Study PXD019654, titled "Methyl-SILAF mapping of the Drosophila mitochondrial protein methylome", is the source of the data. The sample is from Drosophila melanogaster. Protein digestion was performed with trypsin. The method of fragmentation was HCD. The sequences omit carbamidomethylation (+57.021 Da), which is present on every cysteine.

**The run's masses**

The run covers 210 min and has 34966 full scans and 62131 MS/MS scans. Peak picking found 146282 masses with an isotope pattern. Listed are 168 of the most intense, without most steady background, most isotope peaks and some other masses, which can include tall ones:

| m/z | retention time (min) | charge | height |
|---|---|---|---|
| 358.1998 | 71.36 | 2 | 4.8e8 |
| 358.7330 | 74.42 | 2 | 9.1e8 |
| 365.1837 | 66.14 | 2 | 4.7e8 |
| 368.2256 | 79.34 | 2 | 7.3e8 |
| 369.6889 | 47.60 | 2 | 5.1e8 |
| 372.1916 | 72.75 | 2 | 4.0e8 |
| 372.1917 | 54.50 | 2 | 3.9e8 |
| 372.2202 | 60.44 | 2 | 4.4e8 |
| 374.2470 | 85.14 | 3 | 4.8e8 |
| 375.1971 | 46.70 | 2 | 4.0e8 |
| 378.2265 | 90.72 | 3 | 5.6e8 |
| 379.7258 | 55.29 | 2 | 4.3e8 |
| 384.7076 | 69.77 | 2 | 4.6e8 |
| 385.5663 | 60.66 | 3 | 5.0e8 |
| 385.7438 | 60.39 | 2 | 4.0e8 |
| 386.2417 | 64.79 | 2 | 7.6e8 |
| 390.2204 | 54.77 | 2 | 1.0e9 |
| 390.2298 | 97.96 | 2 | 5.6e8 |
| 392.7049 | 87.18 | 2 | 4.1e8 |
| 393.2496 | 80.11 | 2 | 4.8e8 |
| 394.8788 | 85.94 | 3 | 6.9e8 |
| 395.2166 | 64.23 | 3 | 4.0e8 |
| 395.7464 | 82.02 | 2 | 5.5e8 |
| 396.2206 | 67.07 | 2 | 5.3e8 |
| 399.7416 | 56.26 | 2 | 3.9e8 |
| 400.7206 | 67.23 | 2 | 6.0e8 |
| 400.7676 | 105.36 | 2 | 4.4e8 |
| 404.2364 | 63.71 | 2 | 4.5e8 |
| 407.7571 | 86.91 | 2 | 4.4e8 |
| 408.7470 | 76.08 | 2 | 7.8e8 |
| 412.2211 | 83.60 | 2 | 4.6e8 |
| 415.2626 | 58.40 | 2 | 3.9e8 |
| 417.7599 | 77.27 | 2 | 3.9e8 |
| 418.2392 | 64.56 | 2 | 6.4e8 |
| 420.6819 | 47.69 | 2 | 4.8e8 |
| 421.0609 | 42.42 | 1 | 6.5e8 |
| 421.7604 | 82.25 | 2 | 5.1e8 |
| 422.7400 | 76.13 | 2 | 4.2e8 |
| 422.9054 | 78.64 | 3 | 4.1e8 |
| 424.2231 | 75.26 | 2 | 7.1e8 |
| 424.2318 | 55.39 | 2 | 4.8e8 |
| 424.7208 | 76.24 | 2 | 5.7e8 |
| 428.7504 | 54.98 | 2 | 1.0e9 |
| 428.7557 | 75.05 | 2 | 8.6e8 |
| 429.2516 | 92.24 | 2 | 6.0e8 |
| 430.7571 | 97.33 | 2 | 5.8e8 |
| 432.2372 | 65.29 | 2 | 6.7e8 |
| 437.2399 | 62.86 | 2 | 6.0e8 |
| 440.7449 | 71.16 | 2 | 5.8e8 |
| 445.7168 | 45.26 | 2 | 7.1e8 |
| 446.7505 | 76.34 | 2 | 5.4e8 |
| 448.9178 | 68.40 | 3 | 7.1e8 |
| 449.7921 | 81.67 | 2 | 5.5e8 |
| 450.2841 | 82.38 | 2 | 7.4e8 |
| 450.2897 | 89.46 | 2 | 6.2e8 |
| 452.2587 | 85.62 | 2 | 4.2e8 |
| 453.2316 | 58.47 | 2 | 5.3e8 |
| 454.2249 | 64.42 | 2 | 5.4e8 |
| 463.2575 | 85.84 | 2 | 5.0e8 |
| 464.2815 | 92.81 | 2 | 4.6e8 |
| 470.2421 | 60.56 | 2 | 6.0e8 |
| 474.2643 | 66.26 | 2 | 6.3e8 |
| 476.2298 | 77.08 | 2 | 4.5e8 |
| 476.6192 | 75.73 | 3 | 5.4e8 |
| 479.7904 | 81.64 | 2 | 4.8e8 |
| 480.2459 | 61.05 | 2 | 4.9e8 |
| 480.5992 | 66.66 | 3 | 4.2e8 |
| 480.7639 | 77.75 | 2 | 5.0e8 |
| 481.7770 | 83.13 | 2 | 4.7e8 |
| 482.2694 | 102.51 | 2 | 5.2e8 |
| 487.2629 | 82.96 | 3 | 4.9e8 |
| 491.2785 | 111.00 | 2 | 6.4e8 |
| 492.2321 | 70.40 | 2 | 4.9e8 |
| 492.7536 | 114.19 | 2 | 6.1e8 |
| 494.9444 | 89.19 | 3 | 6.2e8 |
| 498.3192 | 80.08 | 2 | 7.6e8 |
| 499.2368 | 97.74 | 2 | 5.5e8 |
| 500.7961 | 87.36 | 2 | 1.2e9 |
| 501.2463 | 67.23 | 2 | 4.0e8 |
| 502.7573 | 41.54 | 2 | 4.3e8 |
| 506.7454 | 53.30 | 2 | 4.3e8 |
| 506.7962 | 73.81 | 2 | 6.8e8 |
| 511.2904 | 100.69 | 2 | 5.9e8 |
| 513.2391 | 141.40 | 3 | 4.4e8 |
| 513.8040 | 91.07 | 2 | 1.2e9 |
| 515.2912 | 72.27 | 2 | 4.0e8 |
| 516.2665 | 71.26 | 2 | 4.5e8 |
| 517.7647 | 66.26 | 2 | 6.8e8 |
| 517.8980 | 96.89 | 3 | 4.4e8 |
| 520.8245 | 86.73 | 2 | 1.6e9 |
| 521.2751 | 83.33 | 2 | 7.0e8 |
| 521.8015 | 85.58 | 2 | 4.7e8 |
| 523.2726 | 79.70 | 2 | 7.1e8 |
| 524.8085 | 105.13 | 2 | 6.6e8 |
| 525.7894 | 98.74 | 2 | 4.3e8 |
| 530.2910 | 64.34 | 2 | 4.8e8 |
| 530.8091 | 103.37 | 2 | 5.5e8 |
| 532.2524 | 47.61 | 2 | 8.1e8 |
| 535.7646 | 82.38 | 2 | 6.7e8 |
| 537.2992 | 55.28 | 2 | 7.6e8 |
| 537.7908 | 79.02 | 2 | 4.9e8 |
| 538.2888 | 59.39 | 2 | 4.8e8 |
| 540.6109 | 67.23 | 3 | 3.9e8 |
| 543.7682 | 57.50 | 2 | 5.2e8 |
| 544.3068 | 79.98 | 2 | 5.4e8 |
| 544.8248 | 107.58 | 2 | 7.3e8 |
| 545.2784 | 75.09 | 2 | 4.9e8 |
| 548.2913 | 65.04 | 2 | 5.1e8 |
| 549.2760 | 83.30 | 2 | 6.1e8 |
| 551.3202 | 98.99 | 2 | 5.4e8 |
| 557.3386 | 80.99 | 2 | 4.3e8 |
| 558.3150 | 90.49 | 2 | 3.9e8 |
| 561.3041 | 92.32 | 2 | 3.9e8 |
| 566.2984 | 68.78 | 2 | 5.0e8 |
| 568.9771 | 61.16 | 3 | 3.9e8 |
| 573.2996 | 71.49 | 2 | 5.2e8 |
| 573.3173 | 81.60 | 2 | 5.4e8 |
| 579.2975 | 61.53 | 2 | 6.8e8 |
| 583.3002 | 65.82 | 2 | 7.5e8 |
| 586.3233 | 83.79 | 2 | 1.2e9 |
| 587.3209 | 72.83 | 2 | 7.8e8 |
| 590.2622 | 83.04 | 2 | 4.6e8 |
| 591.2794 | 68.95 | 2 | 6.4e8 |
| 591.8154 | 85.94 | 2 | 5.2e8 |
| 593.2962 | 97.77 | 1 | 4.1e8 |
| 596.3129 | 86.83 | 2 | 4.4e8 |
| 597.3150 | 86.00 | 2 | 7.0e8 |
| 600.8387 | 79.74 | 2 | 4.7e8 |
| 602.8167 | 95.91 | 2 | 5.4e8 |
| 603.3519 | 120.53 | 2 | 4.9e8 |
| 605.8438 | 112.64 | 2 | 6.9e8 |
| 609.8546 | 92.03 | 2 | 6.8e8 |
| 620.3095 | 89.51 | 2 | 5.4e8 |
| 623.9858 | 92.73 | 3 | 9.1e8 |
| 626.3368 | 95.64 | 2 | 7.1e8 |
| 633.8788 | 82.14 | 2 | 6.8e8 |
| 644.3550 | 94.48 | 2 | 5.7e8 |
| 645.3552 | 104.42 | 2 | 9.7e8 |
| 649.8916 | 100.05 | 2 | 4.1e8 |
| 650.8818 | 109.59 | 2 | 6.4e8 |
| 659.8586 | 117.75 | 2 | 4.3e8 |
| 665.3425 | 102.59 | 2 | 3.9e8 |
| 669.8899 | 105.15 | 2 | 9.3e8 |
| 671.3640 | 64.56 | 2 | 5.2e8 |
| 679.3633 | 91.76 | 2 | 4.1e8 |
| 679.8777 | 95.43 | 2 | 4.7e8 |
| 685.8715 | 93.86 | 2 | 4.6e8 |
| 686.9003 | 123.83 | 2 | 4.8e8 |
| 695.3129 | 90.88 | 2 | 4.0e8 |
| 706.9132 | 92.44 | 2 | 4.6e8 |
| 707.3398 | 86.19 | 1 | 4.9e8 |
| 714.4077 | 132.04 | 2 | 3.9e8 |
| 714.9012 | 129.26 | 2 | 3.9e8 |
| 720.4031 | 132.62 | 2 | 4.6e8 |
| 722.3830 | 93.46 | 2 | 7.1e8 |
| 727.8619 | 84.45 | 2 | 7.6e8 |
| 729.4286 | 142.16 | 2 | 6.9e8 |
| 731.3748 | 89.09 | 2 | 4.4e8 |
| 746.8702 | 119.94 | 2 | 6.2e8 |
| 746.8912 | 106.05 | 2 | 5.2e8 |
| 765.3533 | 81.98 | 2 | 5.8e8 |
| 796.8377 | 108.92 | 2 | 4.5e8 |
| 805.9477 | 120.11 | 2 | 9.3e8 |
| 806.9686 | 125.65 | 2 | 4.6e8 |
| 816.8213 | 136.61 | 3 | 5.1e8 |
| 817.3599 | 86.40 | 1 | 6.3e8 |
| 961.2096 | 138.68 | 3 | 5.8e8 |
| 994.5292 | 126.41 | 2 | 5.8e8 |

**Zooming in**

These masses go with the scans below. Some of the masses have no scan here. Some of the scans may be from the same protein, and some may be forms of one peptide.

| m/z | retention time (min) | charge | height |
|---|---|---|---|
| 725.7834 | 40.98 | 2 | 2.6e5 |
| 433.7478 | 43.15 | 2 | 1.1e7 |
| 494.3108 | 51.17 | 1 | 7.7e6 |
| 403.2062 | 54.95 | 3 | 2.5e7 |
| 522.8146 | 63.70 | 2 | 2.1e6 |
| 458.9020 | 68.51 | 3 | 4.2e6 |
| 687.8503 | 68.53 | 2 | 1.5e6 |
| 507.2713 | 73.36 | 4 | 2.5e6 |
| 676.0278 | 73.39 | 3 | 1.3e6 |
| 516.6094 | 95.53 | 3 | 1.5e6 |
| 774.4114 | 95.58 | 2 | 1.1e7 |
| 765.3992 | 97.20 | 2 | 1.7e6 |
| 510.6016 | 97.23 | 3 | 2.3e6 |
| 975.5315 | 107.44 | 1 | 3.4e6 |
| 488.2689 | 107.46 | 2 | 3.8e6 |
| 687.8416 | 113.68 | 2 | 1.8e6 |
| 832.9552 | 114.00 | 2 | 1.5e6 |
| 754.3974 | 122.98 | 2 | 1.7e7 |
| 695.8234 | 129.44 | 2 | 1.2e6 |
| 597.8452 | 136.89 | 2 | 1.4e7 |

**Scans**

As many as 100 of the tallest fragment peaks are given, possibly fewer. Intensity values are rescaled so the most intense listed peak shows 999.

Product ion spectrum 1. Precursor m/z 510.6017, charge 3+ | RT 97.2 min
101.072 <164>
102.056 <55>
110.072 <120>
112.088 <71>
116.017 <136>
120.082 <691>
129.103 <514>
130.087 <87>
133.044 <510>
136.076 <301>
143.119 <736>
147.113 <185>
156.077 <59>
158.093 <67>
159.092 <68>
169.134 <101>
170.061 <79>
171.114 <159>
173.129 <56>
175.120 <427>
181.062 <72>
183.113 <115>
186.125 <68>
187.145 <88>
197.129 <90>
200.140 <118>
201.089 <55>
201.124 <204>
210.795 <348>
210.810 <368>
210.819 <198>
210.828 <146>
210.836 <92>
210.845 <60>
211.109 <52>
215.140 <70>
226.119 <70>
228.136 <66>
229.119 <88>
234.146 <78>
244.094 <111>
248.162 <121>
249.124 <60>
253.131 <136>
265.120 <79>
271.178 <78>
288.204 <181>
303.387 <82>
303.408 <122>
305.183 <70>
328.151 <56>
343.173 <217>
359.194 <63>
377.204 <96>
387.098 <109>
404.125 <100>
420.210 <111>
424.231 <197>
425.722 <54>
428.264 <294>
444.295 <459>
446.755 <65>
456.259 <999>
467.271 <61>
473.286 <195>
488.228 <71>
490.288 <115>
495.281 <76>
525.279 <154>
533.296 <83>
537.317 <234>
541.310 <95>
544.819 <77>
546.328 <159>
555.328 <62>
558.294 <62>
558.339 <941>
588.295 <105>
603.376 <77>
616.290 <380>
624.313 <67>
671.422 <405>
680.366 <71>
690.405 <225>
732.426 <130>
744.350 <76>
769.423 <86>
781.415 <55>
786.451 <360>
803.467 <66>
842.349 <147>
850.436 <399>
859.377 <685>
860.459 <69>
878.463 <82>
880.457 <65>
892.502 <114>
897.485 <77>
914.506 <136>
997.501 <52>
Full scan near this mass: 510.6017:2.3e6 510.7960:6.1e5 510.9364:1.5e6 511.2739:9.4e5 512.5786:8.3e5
Possible identities:
  RDALCQDLNGVLR [99%]
From: Salivary glue protein Sgs-3 (Sgs3, P02840)
Interpreted peaks:
175.12,y1
288.20,y2
444.30,y4
558.34,y5
671.42,y6
786.45,y7
914.51,y8
343.17,b3
456.26,b4
616.29,b5
744.35,b6
859.38,b7
158.09,y1-NH3
271.18,y2-NH3
541.31,y5-NH3
769.42,y7-NH3
897.49,y8-NH3
842.35,b7-NH3
428.26,a4
588.30,a5
404.13,internal-CQD
101.07,immonium Q
112.09,immonium R-NH3
133.04,immonium C(cam)
Apparently also in the isolation window: KGGTQHLGLPVFASVAEAKK (4+, m/z 510.29): y1 147.11, b2 186.13, y5 546.33, y7 732.43, y8 803.47, b9 892.50

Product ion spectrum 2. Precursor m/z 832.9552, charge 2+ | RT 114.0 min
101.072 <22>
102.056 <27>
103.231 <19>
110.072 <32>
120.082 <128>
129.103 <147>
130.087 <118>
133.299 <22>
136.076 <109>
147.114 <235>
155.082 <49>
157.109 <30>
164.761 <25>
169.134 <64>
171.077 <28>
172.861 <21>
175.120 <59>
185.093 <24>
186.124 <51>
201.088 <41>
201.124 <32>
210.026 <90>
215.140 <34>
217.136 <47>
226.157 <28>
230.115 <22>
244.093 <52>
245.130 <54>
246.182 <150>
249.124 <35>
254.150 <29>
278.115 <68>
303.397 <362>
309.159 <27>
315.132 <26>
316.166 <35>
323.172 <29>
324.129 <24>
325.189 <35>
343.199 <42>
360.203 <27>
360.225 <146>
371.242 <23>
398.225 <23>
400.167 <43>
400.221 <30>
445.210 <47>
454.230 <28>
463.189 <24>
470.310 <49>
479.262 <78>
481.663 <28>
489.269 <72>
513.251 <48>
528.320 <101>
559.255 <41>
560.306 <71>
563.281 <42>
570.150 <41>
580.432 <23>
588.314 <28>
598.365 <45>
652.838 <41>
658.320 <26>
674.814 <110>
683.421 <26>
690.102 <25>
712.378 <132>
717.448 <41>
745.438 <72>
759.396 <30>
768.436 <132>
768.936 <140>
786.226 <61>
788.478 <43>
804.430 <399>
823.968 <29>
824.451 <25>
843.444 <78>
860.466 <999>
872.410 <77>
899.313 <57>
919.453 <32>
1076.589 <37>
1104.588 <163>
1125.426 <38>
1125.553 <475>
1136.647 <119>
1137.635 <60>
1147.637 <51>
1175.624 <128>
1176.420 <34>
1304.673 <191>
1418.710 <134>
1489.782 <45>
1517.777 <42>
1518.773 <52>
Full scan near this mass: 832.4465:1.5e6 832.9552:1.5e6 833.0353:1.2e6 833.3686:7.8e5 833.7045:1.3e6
Possible identities:
  RITVQFDPFAENVK with an M+1 precursor [90%]
From: Large ribosomal subunit protein mL53 (mRpL53, A1Z9J6)
Interpreted peaks:
147.11,y1
246.18,y2
360.23,y3
489.27,y4
560.31,y5
804.43,y7
919.45,y8
371.24,b3
470.31,b4
598.37,b5
745.44,b6
860.47,b7
479.26,b8++
1104.59,b9
1175.62,b10
588.31,b10++
1304.67,b11
652.84,b11++
1418.71,b12
1517.78,b13
759.40,b13++
129.10,y1-H2O
130.09,y1-NH3
343.20,y3-NH3
1489.78,y13-H2O
843.44,b7-NH3
717.45,a6
1076.59,a9
1147.64,a10
201.09,internal-AE
201.12,internal-TV
215.14,internal-IT
217.14,internal-PF-CO
244.09,internal-EN
245.13,internal-PF
315.13,internal-AEN
316.17,internal-PFA
445.21,internal-PFAE
559.26,internal-PFAEN
658.32,internal-PFAENV
101.07,immonium Q
102.06,immonium E
120.08,immonium F
1518.77,b13 isotope

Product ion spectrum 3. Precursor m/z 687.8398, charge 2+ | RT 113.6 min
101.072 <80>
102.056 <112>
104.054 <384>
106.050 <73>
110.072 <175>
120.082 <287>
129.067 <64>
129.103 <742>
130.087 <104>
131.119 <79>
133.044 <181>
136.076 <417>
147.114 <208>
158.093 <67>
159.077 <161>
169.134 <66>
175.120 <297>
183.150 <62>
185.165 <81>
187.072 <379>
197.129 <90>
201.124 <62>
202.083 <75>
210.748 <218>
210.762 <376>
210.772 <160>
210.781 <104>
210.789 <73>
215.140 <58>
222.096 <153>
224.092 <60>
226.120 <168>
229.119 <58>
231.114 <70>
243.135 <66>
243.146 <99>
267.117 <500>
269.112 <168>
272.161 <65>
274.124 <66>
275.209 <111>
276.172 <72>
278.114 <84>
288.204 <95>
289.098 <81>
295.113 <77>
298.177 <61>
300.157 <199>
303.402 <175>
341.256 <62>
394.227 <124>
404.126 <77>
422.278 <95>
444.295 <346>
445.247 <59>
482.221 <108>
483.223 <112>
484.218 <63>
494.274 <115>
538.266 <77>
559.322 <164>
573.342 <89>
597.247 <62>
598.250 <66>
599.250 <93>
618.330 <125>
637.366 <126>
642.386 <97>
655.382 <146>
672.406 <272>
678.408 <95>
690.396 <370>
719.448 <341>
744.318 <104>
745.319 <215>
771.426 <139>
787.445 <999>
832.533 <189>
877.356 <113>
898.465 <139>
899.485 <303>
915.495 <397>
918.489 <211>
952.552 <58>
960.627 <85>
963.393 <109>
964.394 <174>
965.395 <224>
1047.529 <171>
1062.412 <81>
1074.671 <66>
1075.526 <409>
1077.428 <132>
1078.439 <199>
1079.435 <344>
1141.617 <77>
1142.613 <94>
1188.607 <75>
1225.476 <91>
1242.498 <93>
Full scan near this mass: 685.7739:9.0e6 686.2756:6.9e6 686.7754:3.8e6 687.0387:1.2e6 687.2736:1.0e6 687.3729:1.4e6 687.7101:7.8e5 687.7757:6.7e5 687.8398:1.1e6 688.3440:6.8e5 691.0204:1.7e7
Against scan 1, this peptide measures about 155.12 Da lighter. Recurring here: scan 1's y1, y2 and y4.
Possible identities:
  DALCQDLN[+0.9840]GVLR [99%]
From: Salivary glue protein Sgs-3 (Sgs3, P02840)
Interpreted peaks:
175.12,y1
288.20,y2
444.30,y4
559.32,y5
672.41,y6
915.50,y8
1075.53,y9
538.27,y9++
1188.61,y10
187.07,b2
300.16,b3
158.09,y1-NH3
655.38,y6-NH3
898.47,y8-NH3
159.08,a2
272.16,a3
404.13,internal-CQD
101.07,immonium Q
133.04,immonium C(cam)

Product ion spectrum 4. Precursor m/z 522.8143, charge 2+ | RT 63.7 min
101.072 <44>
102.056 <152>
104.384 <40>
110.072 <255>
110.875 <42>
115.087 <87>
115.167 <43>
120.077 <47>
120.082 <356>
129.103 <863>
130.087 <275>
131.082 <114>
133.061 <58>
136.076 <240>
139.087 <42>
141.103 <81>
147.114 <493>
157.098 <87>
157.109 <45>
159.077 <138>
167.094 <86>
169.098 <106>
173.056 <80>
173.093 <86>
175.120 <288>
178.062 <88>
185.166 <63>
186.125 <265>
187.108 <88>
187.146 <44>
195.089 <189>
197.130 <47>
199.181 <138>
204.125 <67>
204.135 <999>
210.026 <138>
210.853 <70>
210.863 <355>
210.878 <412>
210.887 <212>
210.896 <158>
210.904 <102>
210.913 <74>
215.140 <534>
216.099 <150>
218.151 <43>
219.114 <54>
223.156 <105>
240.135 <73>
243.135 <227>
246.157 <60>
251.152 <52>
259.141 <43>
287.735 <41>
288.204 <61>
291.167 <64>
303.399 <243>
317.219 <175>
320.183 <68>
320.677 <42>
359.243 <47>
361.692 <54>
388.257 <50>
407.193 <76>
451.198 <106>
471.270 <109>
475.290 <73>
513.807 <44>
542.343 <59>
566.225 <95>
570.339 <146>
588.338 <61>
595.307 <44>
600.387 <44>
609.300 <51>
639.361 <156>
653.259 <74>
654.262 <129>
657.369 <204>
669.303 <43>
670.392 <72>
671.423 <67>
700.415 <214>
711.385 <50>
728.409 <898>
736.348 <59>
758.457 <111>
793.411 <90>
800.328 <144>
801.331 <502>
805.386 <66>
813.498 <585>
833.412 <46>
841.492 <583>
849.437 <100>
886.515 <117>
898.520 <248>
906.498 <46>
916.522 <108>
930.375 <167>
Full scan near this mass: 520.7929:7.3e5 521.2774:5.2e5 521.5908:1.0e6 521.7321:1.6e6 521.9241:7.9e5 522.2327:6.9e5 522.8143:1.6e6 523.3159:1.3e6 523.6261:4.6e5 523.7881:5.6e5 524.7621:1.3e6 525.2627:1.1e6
Possible identities:
  RSGGIVSAIGK [99%]
From: Large ribosomal subunit protein mL53 (mRpL53, A1Z9J6)
Interpreted peaks:
147.11,y1
204.14,y2
317.22,y3
388.26,y4
475.29,y5
471.27,b5
570.34,b6
657.37,b7
728.41,b8
841.49,b9
898.52,b10
129.10,y1-H2O
130.09,y1-NH3
186.13,y2-H2O
187.11,y2-NH3
639.36,b7-H2O
320.18,b7-H2O++
320.68,b7-NH3++
711.39,b8-NH3
542.34,a6
700.42,a8
813.50,a9
513.81,precursor-H2O++

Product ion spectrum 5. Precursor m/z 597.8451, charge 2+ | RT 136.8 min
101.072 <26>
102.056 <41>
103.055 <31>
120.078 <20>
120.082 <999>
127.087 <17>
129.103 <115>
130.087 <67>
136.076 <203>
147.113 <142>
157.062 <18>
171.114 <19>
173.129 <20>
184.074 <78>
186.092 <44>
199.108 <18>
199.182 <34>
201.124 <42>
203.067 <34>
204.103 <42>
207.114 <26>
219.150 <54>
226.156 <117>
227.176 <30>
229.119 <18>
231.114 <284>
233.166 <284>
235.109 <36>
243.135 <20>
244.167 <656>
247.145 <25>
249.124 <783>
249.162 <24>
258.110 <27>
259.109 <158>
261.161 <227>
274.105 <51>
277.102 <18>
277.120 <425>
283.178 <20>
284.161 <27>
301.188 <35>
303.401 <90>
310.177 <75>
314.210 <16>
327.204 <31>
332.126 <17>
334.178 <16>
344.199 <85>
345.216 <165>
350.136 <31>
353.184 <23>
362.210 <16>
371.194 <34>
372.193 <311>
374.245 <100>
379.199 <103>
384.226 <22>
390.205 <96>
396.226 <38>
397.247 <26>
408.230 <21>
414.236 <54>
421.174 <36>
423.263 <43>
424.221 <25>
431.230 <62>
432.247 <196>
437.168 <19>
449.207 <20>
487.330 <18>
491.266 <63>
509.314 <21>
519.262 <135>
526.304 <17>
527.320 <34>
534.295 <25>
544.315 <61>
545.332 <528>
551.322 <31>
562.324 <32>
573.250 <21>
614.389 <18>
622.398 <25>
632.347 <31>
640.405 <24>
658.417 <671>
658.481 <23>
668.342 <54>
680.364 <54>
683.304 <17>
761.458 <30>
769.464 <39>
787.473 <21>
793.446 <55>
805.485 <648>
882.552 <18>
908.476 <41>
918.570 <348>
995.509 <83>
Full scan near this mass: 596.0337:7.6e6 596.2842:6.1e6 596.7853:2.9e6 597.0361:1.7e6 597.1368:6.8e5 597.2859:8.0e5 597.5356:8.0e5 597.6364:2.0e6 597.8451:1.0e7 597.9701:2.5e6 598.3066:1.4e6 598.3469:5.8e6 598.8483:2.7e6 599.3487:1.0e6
Possible identities:
  EFLFLLSTPK [99%]
From: Large ribosomal subunit protein mL53 (mRpL53, A1Z9J6)
Interpreted peaks:
147.11,y1
244.17,y2
345.22,y3
432.25,y4
545.33,y5
658.42,y6
805.49,y7
918.57,y8
277.12,b2
390.21,b3
129.10,y1-H2O
130.09,y1-NH3
226.16,y2-H2O
327.20,y3-H2O
414.24,y4-H2O
527.32,y5-H2O
640.41,y6-H2O
787.47,y7-H2O
259.11,b2-H2O
372.19,b3-H2O
519.26,b4-H2O
632.35,b5-H2O
102.06,a1
249.12,a2
362.21,a3
171.11,internal-TP-CO
173.13,internal-LS-CO
199.11,internal-TP
199.18,internal-LL-CO
201.12,internal-LS
227.18,internal-LL
233.17,internal-FL-CO
261.16,internal-FL
314.21,internal-LLS
374.25,internal-LFL
408.23,internal-FLF
487.33,internal-LFLL
120.08,immonium F
Apparently also in the isolation window: VFSDAYLSDLEQLYK (3+, m/z 597.64): b2 247.15, y2 310.18, b3 334.18, y3 423.26, b4 449.21, y4 551.32, y5 680.36, b6 683.30, y6 793.45, y7 908.48, y8 995.51

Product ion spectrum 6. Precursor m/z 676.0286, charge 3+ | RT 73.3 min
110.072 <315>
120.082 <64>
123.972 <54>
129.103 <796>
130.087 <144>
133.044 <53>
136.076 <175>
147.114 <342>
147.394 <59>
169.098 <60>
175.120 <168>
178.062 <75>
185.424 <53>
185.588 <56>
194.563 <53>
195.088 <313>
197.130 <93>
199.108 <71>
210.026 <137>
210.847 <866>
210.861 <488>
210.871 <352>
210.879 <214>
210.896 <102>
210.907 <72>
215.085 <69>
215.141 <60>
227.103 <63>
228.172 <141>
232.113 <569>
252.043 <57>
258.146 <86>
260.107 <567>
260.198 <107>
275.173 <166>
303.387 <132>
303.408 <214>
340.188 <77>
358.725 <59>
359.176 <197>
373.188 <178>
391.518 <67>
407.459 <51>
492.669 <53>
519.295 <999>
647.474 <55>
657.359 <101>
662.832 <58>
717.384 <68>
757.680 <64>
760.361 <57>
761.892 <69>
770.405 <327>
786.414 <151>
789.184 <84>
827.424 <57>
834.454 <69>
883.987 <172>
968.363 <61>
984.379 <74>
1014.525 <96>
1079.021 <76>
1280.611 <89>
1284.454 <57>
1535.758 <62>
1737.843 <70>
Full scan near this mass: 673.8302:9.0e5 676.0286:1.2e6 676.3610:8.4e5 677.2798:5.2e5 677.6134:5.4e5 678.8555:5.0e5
Possible identities:
  CVVKPEIVCDRQPANIK [90%]
From: Large ribosomal subunit protein mL53 (mRpL53, A1Z9J6)
Interpreted peaks:
147.11,y1
260.20,y2
657.36,y11++
770.41,y13++
834.45,y14++
883.99,y15++
260.11,b2
359.18,b3
129.10,y1-H2O
130.09,y1-NH3
761.89,y13-NH3++
133.04,a1
232.11,a2
340.19,internal-PEI

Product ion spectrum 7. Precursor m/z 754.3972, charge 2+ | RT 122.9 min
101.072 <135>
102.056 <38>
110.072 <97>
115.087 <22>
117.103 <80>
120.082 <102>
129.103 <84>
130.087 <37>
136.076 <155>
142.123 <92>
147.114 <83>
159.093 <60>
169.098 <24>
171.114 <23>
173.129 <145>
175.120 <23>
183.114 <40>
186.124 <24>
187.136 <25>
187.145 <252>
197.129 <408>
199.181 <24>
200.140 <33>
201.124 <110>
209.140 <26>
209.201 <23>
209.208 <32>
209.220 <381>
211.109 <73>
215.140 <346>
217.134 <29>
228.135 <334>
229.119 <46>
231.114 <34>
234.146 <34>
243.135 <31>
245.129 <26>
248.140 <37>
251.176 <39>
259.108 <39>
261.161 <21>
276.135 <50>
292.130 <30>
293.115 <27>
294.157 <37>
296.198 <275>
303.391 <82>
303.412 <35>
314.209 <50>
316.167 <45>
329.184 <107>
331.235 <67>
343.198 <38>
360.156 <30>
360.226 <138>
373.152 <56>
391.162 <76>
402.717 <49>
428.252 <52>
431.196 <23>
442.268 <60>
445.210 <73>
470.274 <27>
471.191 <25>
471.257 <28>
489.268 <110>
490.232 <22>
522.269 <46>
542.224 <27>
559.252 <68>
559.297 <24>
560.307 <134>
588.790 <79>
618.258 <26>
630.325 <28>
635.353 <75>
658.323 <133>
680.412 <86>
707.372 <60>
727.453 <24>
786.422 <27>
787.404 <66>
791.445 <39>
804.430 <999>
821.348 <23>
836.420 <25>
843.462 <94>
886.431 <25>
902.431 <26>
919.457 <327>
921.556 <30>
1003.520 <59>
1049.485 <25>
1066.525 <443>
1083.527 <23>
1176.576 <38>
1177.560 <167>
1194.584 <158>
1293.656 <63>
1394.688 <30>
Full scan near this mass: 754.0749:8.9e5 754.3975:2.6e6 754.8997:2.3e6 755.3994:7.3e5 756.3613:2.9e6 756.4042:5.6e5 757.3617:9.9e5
Possible identities:
  ITVQFDPFAENVK [99%]
From: Large ribosomal subunit protein mL53 (mRpL53, A1Z9J6)
Interpreted peaks:
147.11,y1
360.23,y3
489.27,y4
560.31,y5
707.37,y6
804.43,y7
402.72,y7++
919.46,y8
1066.53,y9
1194.58,y10
1293.66,y11
215.14,b2
314.21,b3
442.27,b4
129.10,y1-H2O
130.09,y1-NH3
343.20,y3-NH3
471.26,y4-H2O
786.42,y7-H2O
787.40,y7-NH3
902.43,y8-NH3
1176.58,y10-H2O
1177.56,y10-NH3
588.79,y10-H2O++
197.13,b2-H2O
296.20,b3-H2O
187.15,a2
173.13,internal-TV-CO
183.11,internal-TV-H2O
200.14,internal-VQ-CO
201.12,internal-TV
217.13,internal-PF-CO
228.14,internal-VQ
245.13,internal-PF
248.14,internal-QF-CO
276.14,internal-QF
316.17,internal-PFA
329.18,internal-TVQ
360.16,internal-FDP
391.16,internal-QFD
431.20,internal-DPFA
445.21,internal-PFAE
490.23,internal-VQFD
559.25,internal-PFAEN
658.32,internal-PFAENV
101.07,immonium Q
102.06,immonium E
120.08,immonium F

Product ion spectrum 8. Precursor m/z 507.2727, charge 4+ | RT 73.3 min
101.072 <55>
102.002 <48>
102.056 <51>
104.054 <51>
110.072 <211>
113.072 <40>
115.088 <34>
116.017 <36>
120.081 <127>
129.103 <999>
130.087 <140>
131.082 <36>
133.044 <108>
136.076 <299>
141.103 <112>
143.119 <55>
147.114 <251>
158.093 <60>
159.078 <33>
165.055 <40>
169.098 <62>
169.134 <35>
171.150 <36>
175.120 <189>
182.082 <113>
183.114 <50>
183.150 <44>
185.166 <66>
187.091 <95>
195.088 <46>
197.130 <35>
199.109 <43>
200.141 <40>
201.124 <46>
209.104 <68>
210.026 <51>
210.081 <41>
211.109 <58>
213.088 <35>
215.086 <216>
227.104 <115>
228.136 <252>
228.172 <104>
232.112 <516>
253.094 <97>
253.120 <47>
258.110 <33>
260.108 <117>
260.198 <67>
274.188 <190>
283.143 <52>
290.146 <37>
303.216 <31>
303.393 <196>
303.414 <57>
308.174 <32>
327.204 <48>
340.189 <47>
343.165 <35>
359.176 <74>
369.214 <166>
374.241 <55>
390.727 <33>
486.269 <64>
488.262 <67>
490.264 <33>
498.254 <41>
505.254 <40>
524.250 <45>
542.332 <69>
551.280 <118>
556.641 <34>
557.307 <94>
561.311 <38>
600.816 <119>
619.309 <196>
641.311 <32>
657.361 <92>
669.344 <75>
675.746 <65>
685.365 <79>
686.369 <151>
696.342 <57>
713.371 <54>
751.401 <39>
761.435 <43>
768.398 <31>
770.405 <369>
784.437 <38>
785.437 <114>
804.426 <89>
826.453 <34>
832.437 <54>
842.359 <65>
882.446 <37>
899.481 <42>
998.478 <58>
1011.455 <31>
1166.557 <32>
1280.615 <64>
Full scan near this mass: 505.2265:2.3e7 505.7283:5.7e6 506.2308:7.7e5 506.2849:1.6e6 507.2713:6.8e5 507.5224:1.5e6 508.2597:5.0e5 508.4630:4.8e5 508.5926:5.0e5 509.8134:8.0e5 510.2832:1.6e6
Same neutral mass as scan 6, in a different charge state and at about the same time. The peaks in common include that scan's b2, b3, y1, y2, y11++ and y13++.
Possible identities:
  CVVKPEIVCDRQPANIK [99%]
From: Large ribosomal subunit protein mL53 (mRpL53, A1Z9J6)
Interpreted peaks:
147.11,y1
260.20,y2
374.24,y3
542.33,y5
551.28,y9++
600.82,y10++
657.36,y11++
770.41,y13++
556.64,y14+++
260.11,b2
359.18,b3
713.37,b6
826.45,b7
129.10,y1-H2O
130.09,y1-NH3
696.34,b6-NH3
133.04,a1
232.11,a2
283.14,internal-PAN
340.19,internal-PEI
101.07,immonium Q
102.06,immonium E
Apparently also in the isolation window: LNVQAPDVR (2+, m/z 506.29): y1 175.12, b2 228.14, y2 274.19, b3 327.20, y4 486.27, y5 557.31, y6 685.37, y7 784.44

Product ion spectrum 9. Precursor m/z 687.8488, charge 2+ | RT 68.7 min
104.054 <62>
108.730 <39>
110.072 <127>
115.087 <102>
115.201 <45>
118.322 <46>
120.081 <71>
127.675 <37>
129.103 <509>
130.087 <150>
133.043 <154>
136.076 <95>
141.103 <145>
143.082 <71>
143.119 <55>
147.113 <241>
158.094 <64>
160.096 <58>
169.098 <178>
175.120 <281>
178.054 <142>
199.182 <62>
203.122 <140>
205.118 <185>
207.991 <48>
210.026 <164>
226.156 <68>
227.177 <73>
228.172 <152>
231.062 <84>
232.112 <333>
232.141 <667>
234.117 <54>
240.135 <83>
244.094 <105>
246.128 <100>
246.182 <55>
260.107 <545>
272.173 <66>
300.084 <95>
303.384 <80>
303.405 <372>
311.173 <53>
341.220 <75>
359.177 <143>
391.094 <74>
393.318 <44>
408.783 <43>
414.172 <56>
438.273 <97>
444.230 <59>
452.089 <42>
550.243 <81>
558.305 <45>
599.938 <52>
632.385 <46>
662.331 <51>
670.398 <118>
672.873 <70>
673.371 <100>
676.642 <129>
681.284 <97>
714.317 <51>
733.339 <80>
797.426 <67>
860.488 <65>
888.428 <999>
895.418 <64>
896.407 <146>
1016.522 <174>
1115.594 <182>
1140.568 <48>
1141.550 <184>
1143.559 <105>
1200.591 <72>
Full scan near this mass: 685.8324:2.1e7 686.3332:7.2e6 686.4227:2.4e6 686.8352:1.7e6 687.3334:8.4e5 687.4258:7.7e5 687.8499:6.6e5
Relative to scan 6, the neutral mass is about 651.38 Da lighter. Recurring here: that scan's b2 and b3. Moved by the same mass, divided by the ion's charge: that scan's y15++ to 558.31 (y9++ here).
Possible identities:
  CVVKPEIVCDR [98%]
From: Large ribosomal subunit protein mL53 (mRpL53, A1Z9J6)
Interpreted peaks:
175.12,y1
662.33,y5
888.43,y7
1016.52,y8
1115.59,y9
558.31,y9++
260.11,b2
359.18,b3
1200.59,b10
158.09,y1-NH3
133.04,a1
232.11,a2
714.32,internal-PEIVCD

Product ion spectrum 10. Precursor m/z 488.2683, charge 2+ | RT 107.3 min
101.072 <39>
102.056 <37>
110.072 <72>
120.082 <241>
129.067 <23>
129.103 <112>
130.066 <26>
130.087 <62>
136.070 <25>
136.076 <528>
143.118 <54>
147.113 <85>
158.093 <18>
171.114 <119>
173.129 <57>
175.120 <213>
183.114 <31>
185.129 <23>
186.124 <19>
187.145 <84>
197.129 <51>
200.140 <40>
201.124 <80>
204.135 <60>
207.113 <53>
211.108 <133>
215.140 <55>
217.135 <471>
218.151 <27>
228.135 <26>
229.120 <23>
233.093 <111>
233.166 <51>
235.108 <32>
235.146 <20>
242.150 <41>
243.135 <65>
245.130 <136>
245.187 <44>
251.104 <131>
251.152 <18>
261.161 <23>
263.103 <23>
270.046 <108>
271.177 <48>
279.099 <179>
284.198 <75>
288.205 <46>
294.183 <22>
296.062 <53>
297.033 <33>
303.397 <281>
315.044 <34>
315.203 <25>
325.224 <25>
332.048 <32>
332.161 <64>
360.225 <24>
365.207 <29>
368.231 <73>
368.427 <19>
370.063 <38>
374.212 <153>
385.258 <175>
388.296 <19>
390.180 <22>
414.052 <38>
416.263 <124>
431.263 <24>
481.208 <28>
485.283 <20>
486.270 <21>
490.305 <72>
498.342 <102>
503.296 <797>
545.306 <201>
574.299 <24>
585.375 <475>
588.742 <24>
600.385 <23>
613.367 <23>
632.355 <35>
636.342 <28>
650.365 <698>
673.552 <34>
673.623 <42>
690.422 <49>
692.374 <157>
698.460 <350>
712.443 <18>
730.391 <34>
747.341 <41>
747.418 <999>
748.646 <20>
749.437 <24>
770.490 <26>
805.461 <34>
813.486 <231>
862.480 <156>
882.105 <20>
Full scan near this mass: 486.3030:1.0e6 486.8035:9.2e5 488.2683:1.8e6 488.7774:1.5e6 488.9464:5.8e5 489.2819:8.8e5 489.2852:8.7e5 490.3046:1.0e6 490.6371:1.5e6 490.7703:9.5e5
Possible identities:
  [+42.0106]-SVPFSGALR [99%]
From: Large ribosomal subunit protein mL53 (mRpL53, A1Z9J6)
Interpreted peaks:
175.12,y1
288.21,y2
416.26,y4
503.30,y5
650.37,y6
747.42,y7
374.21,y7++
229.12,b2
158.09,y1-NH3
271.18,y2-NH3
485.28,y5-H2O
486.27,y5-NH3
632.36,y6-H2O
730.39,y7-NH3
365.21,y7-H2O++
211.11,b2-H2O
102.06,a1
201.12,a2
242.15,internal-GAL
332.16,internal-PFS
120.08,immonium F

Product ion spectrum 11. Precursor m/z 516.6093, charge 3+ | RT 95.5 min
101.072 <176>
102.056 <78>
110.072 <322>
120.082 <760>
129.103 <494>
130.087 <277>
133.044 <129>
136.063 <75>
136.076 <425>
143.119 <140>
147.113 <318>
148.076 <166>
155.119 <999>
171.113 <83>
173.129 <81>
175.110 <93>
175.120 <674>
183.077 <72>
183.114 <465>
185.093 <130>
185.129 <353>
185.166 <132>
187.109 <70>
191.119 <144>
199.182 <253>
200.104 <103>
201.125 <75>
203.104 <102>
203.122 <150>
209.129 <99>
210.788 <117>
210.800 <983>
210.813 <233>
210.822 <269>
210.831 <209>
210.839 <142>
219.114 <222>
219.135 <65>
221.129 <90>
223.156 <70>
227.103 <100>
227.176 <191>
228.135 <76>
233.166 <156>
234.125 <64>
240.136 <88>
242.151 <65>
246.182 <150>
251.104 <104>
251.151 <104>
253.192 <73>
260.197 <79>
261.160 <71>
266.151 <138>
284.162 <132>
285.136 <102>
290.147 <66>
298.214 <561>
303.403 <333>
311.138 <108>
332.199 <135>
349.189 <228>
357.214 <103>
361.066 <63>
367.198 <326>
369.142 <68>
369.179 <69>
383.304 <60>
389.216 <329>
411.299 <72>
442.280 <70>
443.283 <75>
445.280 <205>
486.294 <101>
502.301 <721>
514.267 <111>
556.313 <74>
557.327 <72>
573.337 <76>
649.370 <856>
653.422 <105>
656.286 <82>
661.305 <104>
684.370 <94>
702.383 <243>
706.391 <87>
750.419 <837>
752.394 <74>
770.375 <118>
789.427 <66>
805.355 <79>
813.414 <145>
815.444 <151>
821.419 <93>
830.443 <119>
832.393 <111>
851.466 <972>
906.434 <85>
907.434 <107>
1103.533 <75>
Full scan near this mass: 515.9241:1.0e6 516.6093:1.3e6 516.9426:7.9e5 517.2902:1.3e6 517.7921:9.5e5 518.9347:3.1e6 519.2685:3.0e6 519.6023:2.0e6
Possible identities:
  FALIDSAQEQAQVK [99%]
From: Large ribosomal subunit protein mL53 (mRpL53, A1Z9J6)
Interpreted peaks:
147.11,y1
246.18,y2
573.34,y5
702.38,y6
830.44,y7
219.11,b2
332.20,b3
445.28,b4
1103.53,b10
129.10,y1-H2O
130.09,y1-NH3
357.21,y3-NH3
556.31,y5-NH3
684.37,y6-H2O
813.41,y7-NH3
191.12,a2
101.07,immonium Q
102.06,immonium E
120.08,immonium F

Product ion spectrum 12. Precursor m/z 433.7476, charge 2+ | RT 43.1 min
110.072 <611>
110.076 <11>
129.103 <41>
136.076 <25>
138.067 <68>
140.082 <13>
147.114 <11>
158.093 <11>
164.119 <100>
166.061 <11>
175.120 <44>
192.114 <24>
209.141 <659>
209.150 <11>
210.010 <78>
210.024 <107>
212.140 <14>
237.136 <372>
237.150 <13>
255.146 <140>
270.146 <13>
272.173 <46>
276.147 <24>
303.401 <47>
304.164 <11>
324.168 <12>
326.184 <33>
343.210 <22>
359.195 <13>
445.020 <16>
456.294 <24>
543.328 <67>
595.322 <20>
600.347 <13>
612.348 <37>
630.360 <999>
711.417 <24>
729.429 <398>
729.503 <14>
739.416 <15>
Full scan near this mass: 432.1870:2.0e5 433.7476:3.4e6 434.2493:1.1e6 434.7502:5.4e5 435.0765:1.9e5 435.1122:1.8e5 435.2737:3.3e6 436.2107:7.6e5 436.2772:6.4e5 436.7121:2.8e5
Possible identities:
  HVSSLAPR [99%]
From: Large ribosomal subunit protein mL53 (mRpL53, A1Z9J6)
Interpreted peaks:
175.12,y1
272.17,y2
343.21,y3
456.29,y4
543.33,y5
630.36,y6
729.43,y7
237.14,b2
324.17,b3
595.32,b6
158.09,y1-NH3
255.15,y2-NH3
326.18,y3-NH3
612.35,y6-H2O
711.42,y7-H2O
209.14,a2
359.20,internal-SSLA
110.07,immonium H

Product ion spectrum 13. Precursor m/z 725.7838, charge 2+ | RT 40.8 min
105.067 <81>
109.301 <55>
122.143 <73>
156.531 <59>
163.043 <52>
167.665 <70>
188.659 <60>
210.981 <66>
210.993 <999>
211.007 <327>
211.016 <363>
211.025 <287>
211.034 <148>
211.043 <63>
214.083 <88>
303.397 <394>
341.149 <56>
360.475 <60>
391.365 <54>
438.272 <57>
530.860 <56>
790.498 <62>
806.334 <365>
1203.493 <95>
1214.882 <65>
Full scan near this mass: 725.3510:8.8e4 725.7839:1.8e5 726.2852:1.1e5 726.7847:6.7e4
Possible identities:
  SCGPGGEPCNGCAK [60%]
  other [40%]
From: Salivary glue protein Sgs-3 (Sgs3, P02840), if the peptide is right
Interpreted peaks:
806.33,y7
1203.49,y12

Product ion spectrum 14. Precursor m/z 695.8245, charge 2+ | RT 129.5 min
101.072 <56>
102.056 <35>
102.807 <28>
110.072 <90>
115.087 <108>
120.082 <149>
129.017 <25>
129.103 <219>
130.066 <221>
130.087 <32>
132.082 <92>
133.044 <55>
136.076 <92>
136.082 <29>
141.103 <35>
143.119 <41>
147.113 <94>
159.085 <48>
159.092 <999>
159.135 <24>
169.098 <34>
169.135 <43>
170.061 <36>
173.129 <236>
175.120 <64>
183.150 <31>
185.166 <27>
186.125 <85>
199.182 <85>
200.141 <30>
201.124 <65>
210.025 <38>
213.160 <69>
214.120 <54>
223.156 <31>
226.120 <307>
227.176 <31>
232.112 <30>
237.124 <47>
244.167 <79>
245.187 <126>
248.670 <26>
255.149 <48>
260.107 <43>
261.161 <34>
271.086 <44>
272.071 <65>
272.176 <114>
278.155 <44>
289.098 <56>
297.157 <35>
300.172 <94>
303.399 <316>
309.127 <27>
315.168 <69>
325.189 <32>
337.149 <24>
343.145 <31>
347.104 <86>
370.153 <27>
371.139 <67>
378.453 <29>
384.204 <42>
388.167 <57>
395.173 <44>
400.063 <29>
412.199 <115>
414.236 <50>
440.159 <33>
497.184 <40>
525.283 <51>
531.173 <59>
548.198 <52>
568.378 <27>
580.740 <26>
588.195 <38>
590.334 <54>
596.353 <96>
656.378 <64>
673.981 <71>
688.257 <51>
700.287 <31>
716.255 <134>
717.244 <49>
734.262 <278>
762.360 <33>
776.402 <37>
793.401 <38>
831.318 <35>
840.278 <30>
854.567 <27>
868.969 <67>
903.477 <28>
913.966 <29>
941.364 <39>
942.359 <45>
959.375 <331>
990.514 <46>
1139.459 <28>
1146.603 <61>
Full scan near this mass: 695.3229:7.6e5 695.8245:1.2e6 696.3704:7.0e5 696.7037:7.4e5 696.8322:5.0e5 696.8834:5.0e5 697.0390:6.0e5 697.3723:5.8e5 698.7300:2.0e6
Possible identities:
  QCVCGEPQWLL with an M+1 precursor [99%]
From: Salivary glue protein Sgs-3 (Sgs3, P02840)
Interpreted peaks:
245.19,y2
656.38,y5
289.10,b2
388.17,b3
548.20,b4
734.26,b6
831.32,b7
959.38,b8
227.18,y2-H2O
271.09,b2-H2O
272.07,b2-NH3
370.15,b3-H2O
371.14,b3-NH3
531.17,b4-NH3
588.20,b5-NH3
716.26,b6-H2O
941.36,b8-H2O
101.07,a1
347.10,internal-CGE
412.20,internal-PQW
525.28,internal-PQWL
102.06,immonium E
133.04,immonium C(cam)
159.09,immonium W

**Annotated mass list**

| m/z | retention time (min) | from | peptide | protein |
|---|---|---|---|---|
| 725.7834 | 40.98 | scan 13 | SCGPGGEPCNGCAK (uncertain) | Sgs3, if the peptide is right |
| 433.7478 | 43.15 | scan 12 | HVSSLAPR | mRpL53 |
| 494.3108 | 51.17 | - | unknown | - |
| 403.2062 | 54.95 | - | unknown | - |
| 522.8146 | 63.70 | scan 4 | RSGGIVSAIGK | mRpL53 |
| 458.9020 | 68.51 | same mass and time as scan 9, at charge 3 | CVVKPEIVCDR | mRpL53 |
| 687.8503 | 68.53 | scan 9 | CVVKPEIVCDR | mRpL53 |
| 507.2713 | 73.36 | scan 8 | CVVKPEIVCDRQPANIK | mRpL53 |
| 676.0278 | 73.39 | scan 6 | CVVKPEIVCDRQPANIK | mRpL53 |
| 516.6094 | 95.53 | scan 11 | FALIDSAQEQAQVK | mRpL53 |
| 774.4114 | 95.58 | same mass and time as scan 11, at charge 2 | FALIDSAQEQAQVK | mRpL53 |
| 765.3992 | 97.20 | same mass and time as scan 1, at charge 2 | RDALCQDLNGVLR | Sgs3 |
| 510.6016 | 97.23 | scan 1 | RDALCQDLNGVLR | Sgs3 |
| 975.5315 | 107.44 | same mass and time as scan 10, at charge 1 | [+42.0106]-SVPFSGALR | mRpL53 |
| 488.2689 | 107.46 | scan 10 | [+42.0106]-SVPFSGALR | mRpL53 |
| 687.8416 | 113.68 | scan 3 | DALCQDLN[+0.9840]GVLR | Sgs3 |
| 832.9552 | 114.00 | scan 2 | RITVQFDPFAENVK with an M+1 precursor | mRpL53 |
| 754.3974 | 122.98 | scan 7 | ITVQFDPFAENVK | mRpL53 |
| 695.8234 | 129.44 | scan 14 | QCVCGEPQWLL with an M+1 precursor | Sgs3 |
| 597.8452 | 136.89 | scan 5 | EFLFLLSTPK | mRpL53 |

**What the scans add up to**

- Scans 1, 3 and 14: 3 peptides of Salivary glue protein Sgs-3 (Sgs3, P02840). These scans cover residues 277-289 and 297-307 of its 307 residues. Scan 13 may belong here too.
- Scans 2, 4, 5, 6, 7, 8, 9, 10, 11 and 12: 9 peptides of Large ribosomal subunit protein mL53 (mRpL53, A1Z9J6). These scans cover residues 2-21, 33-46, 50-59, 67-97 and 118-125 of its 155 residues.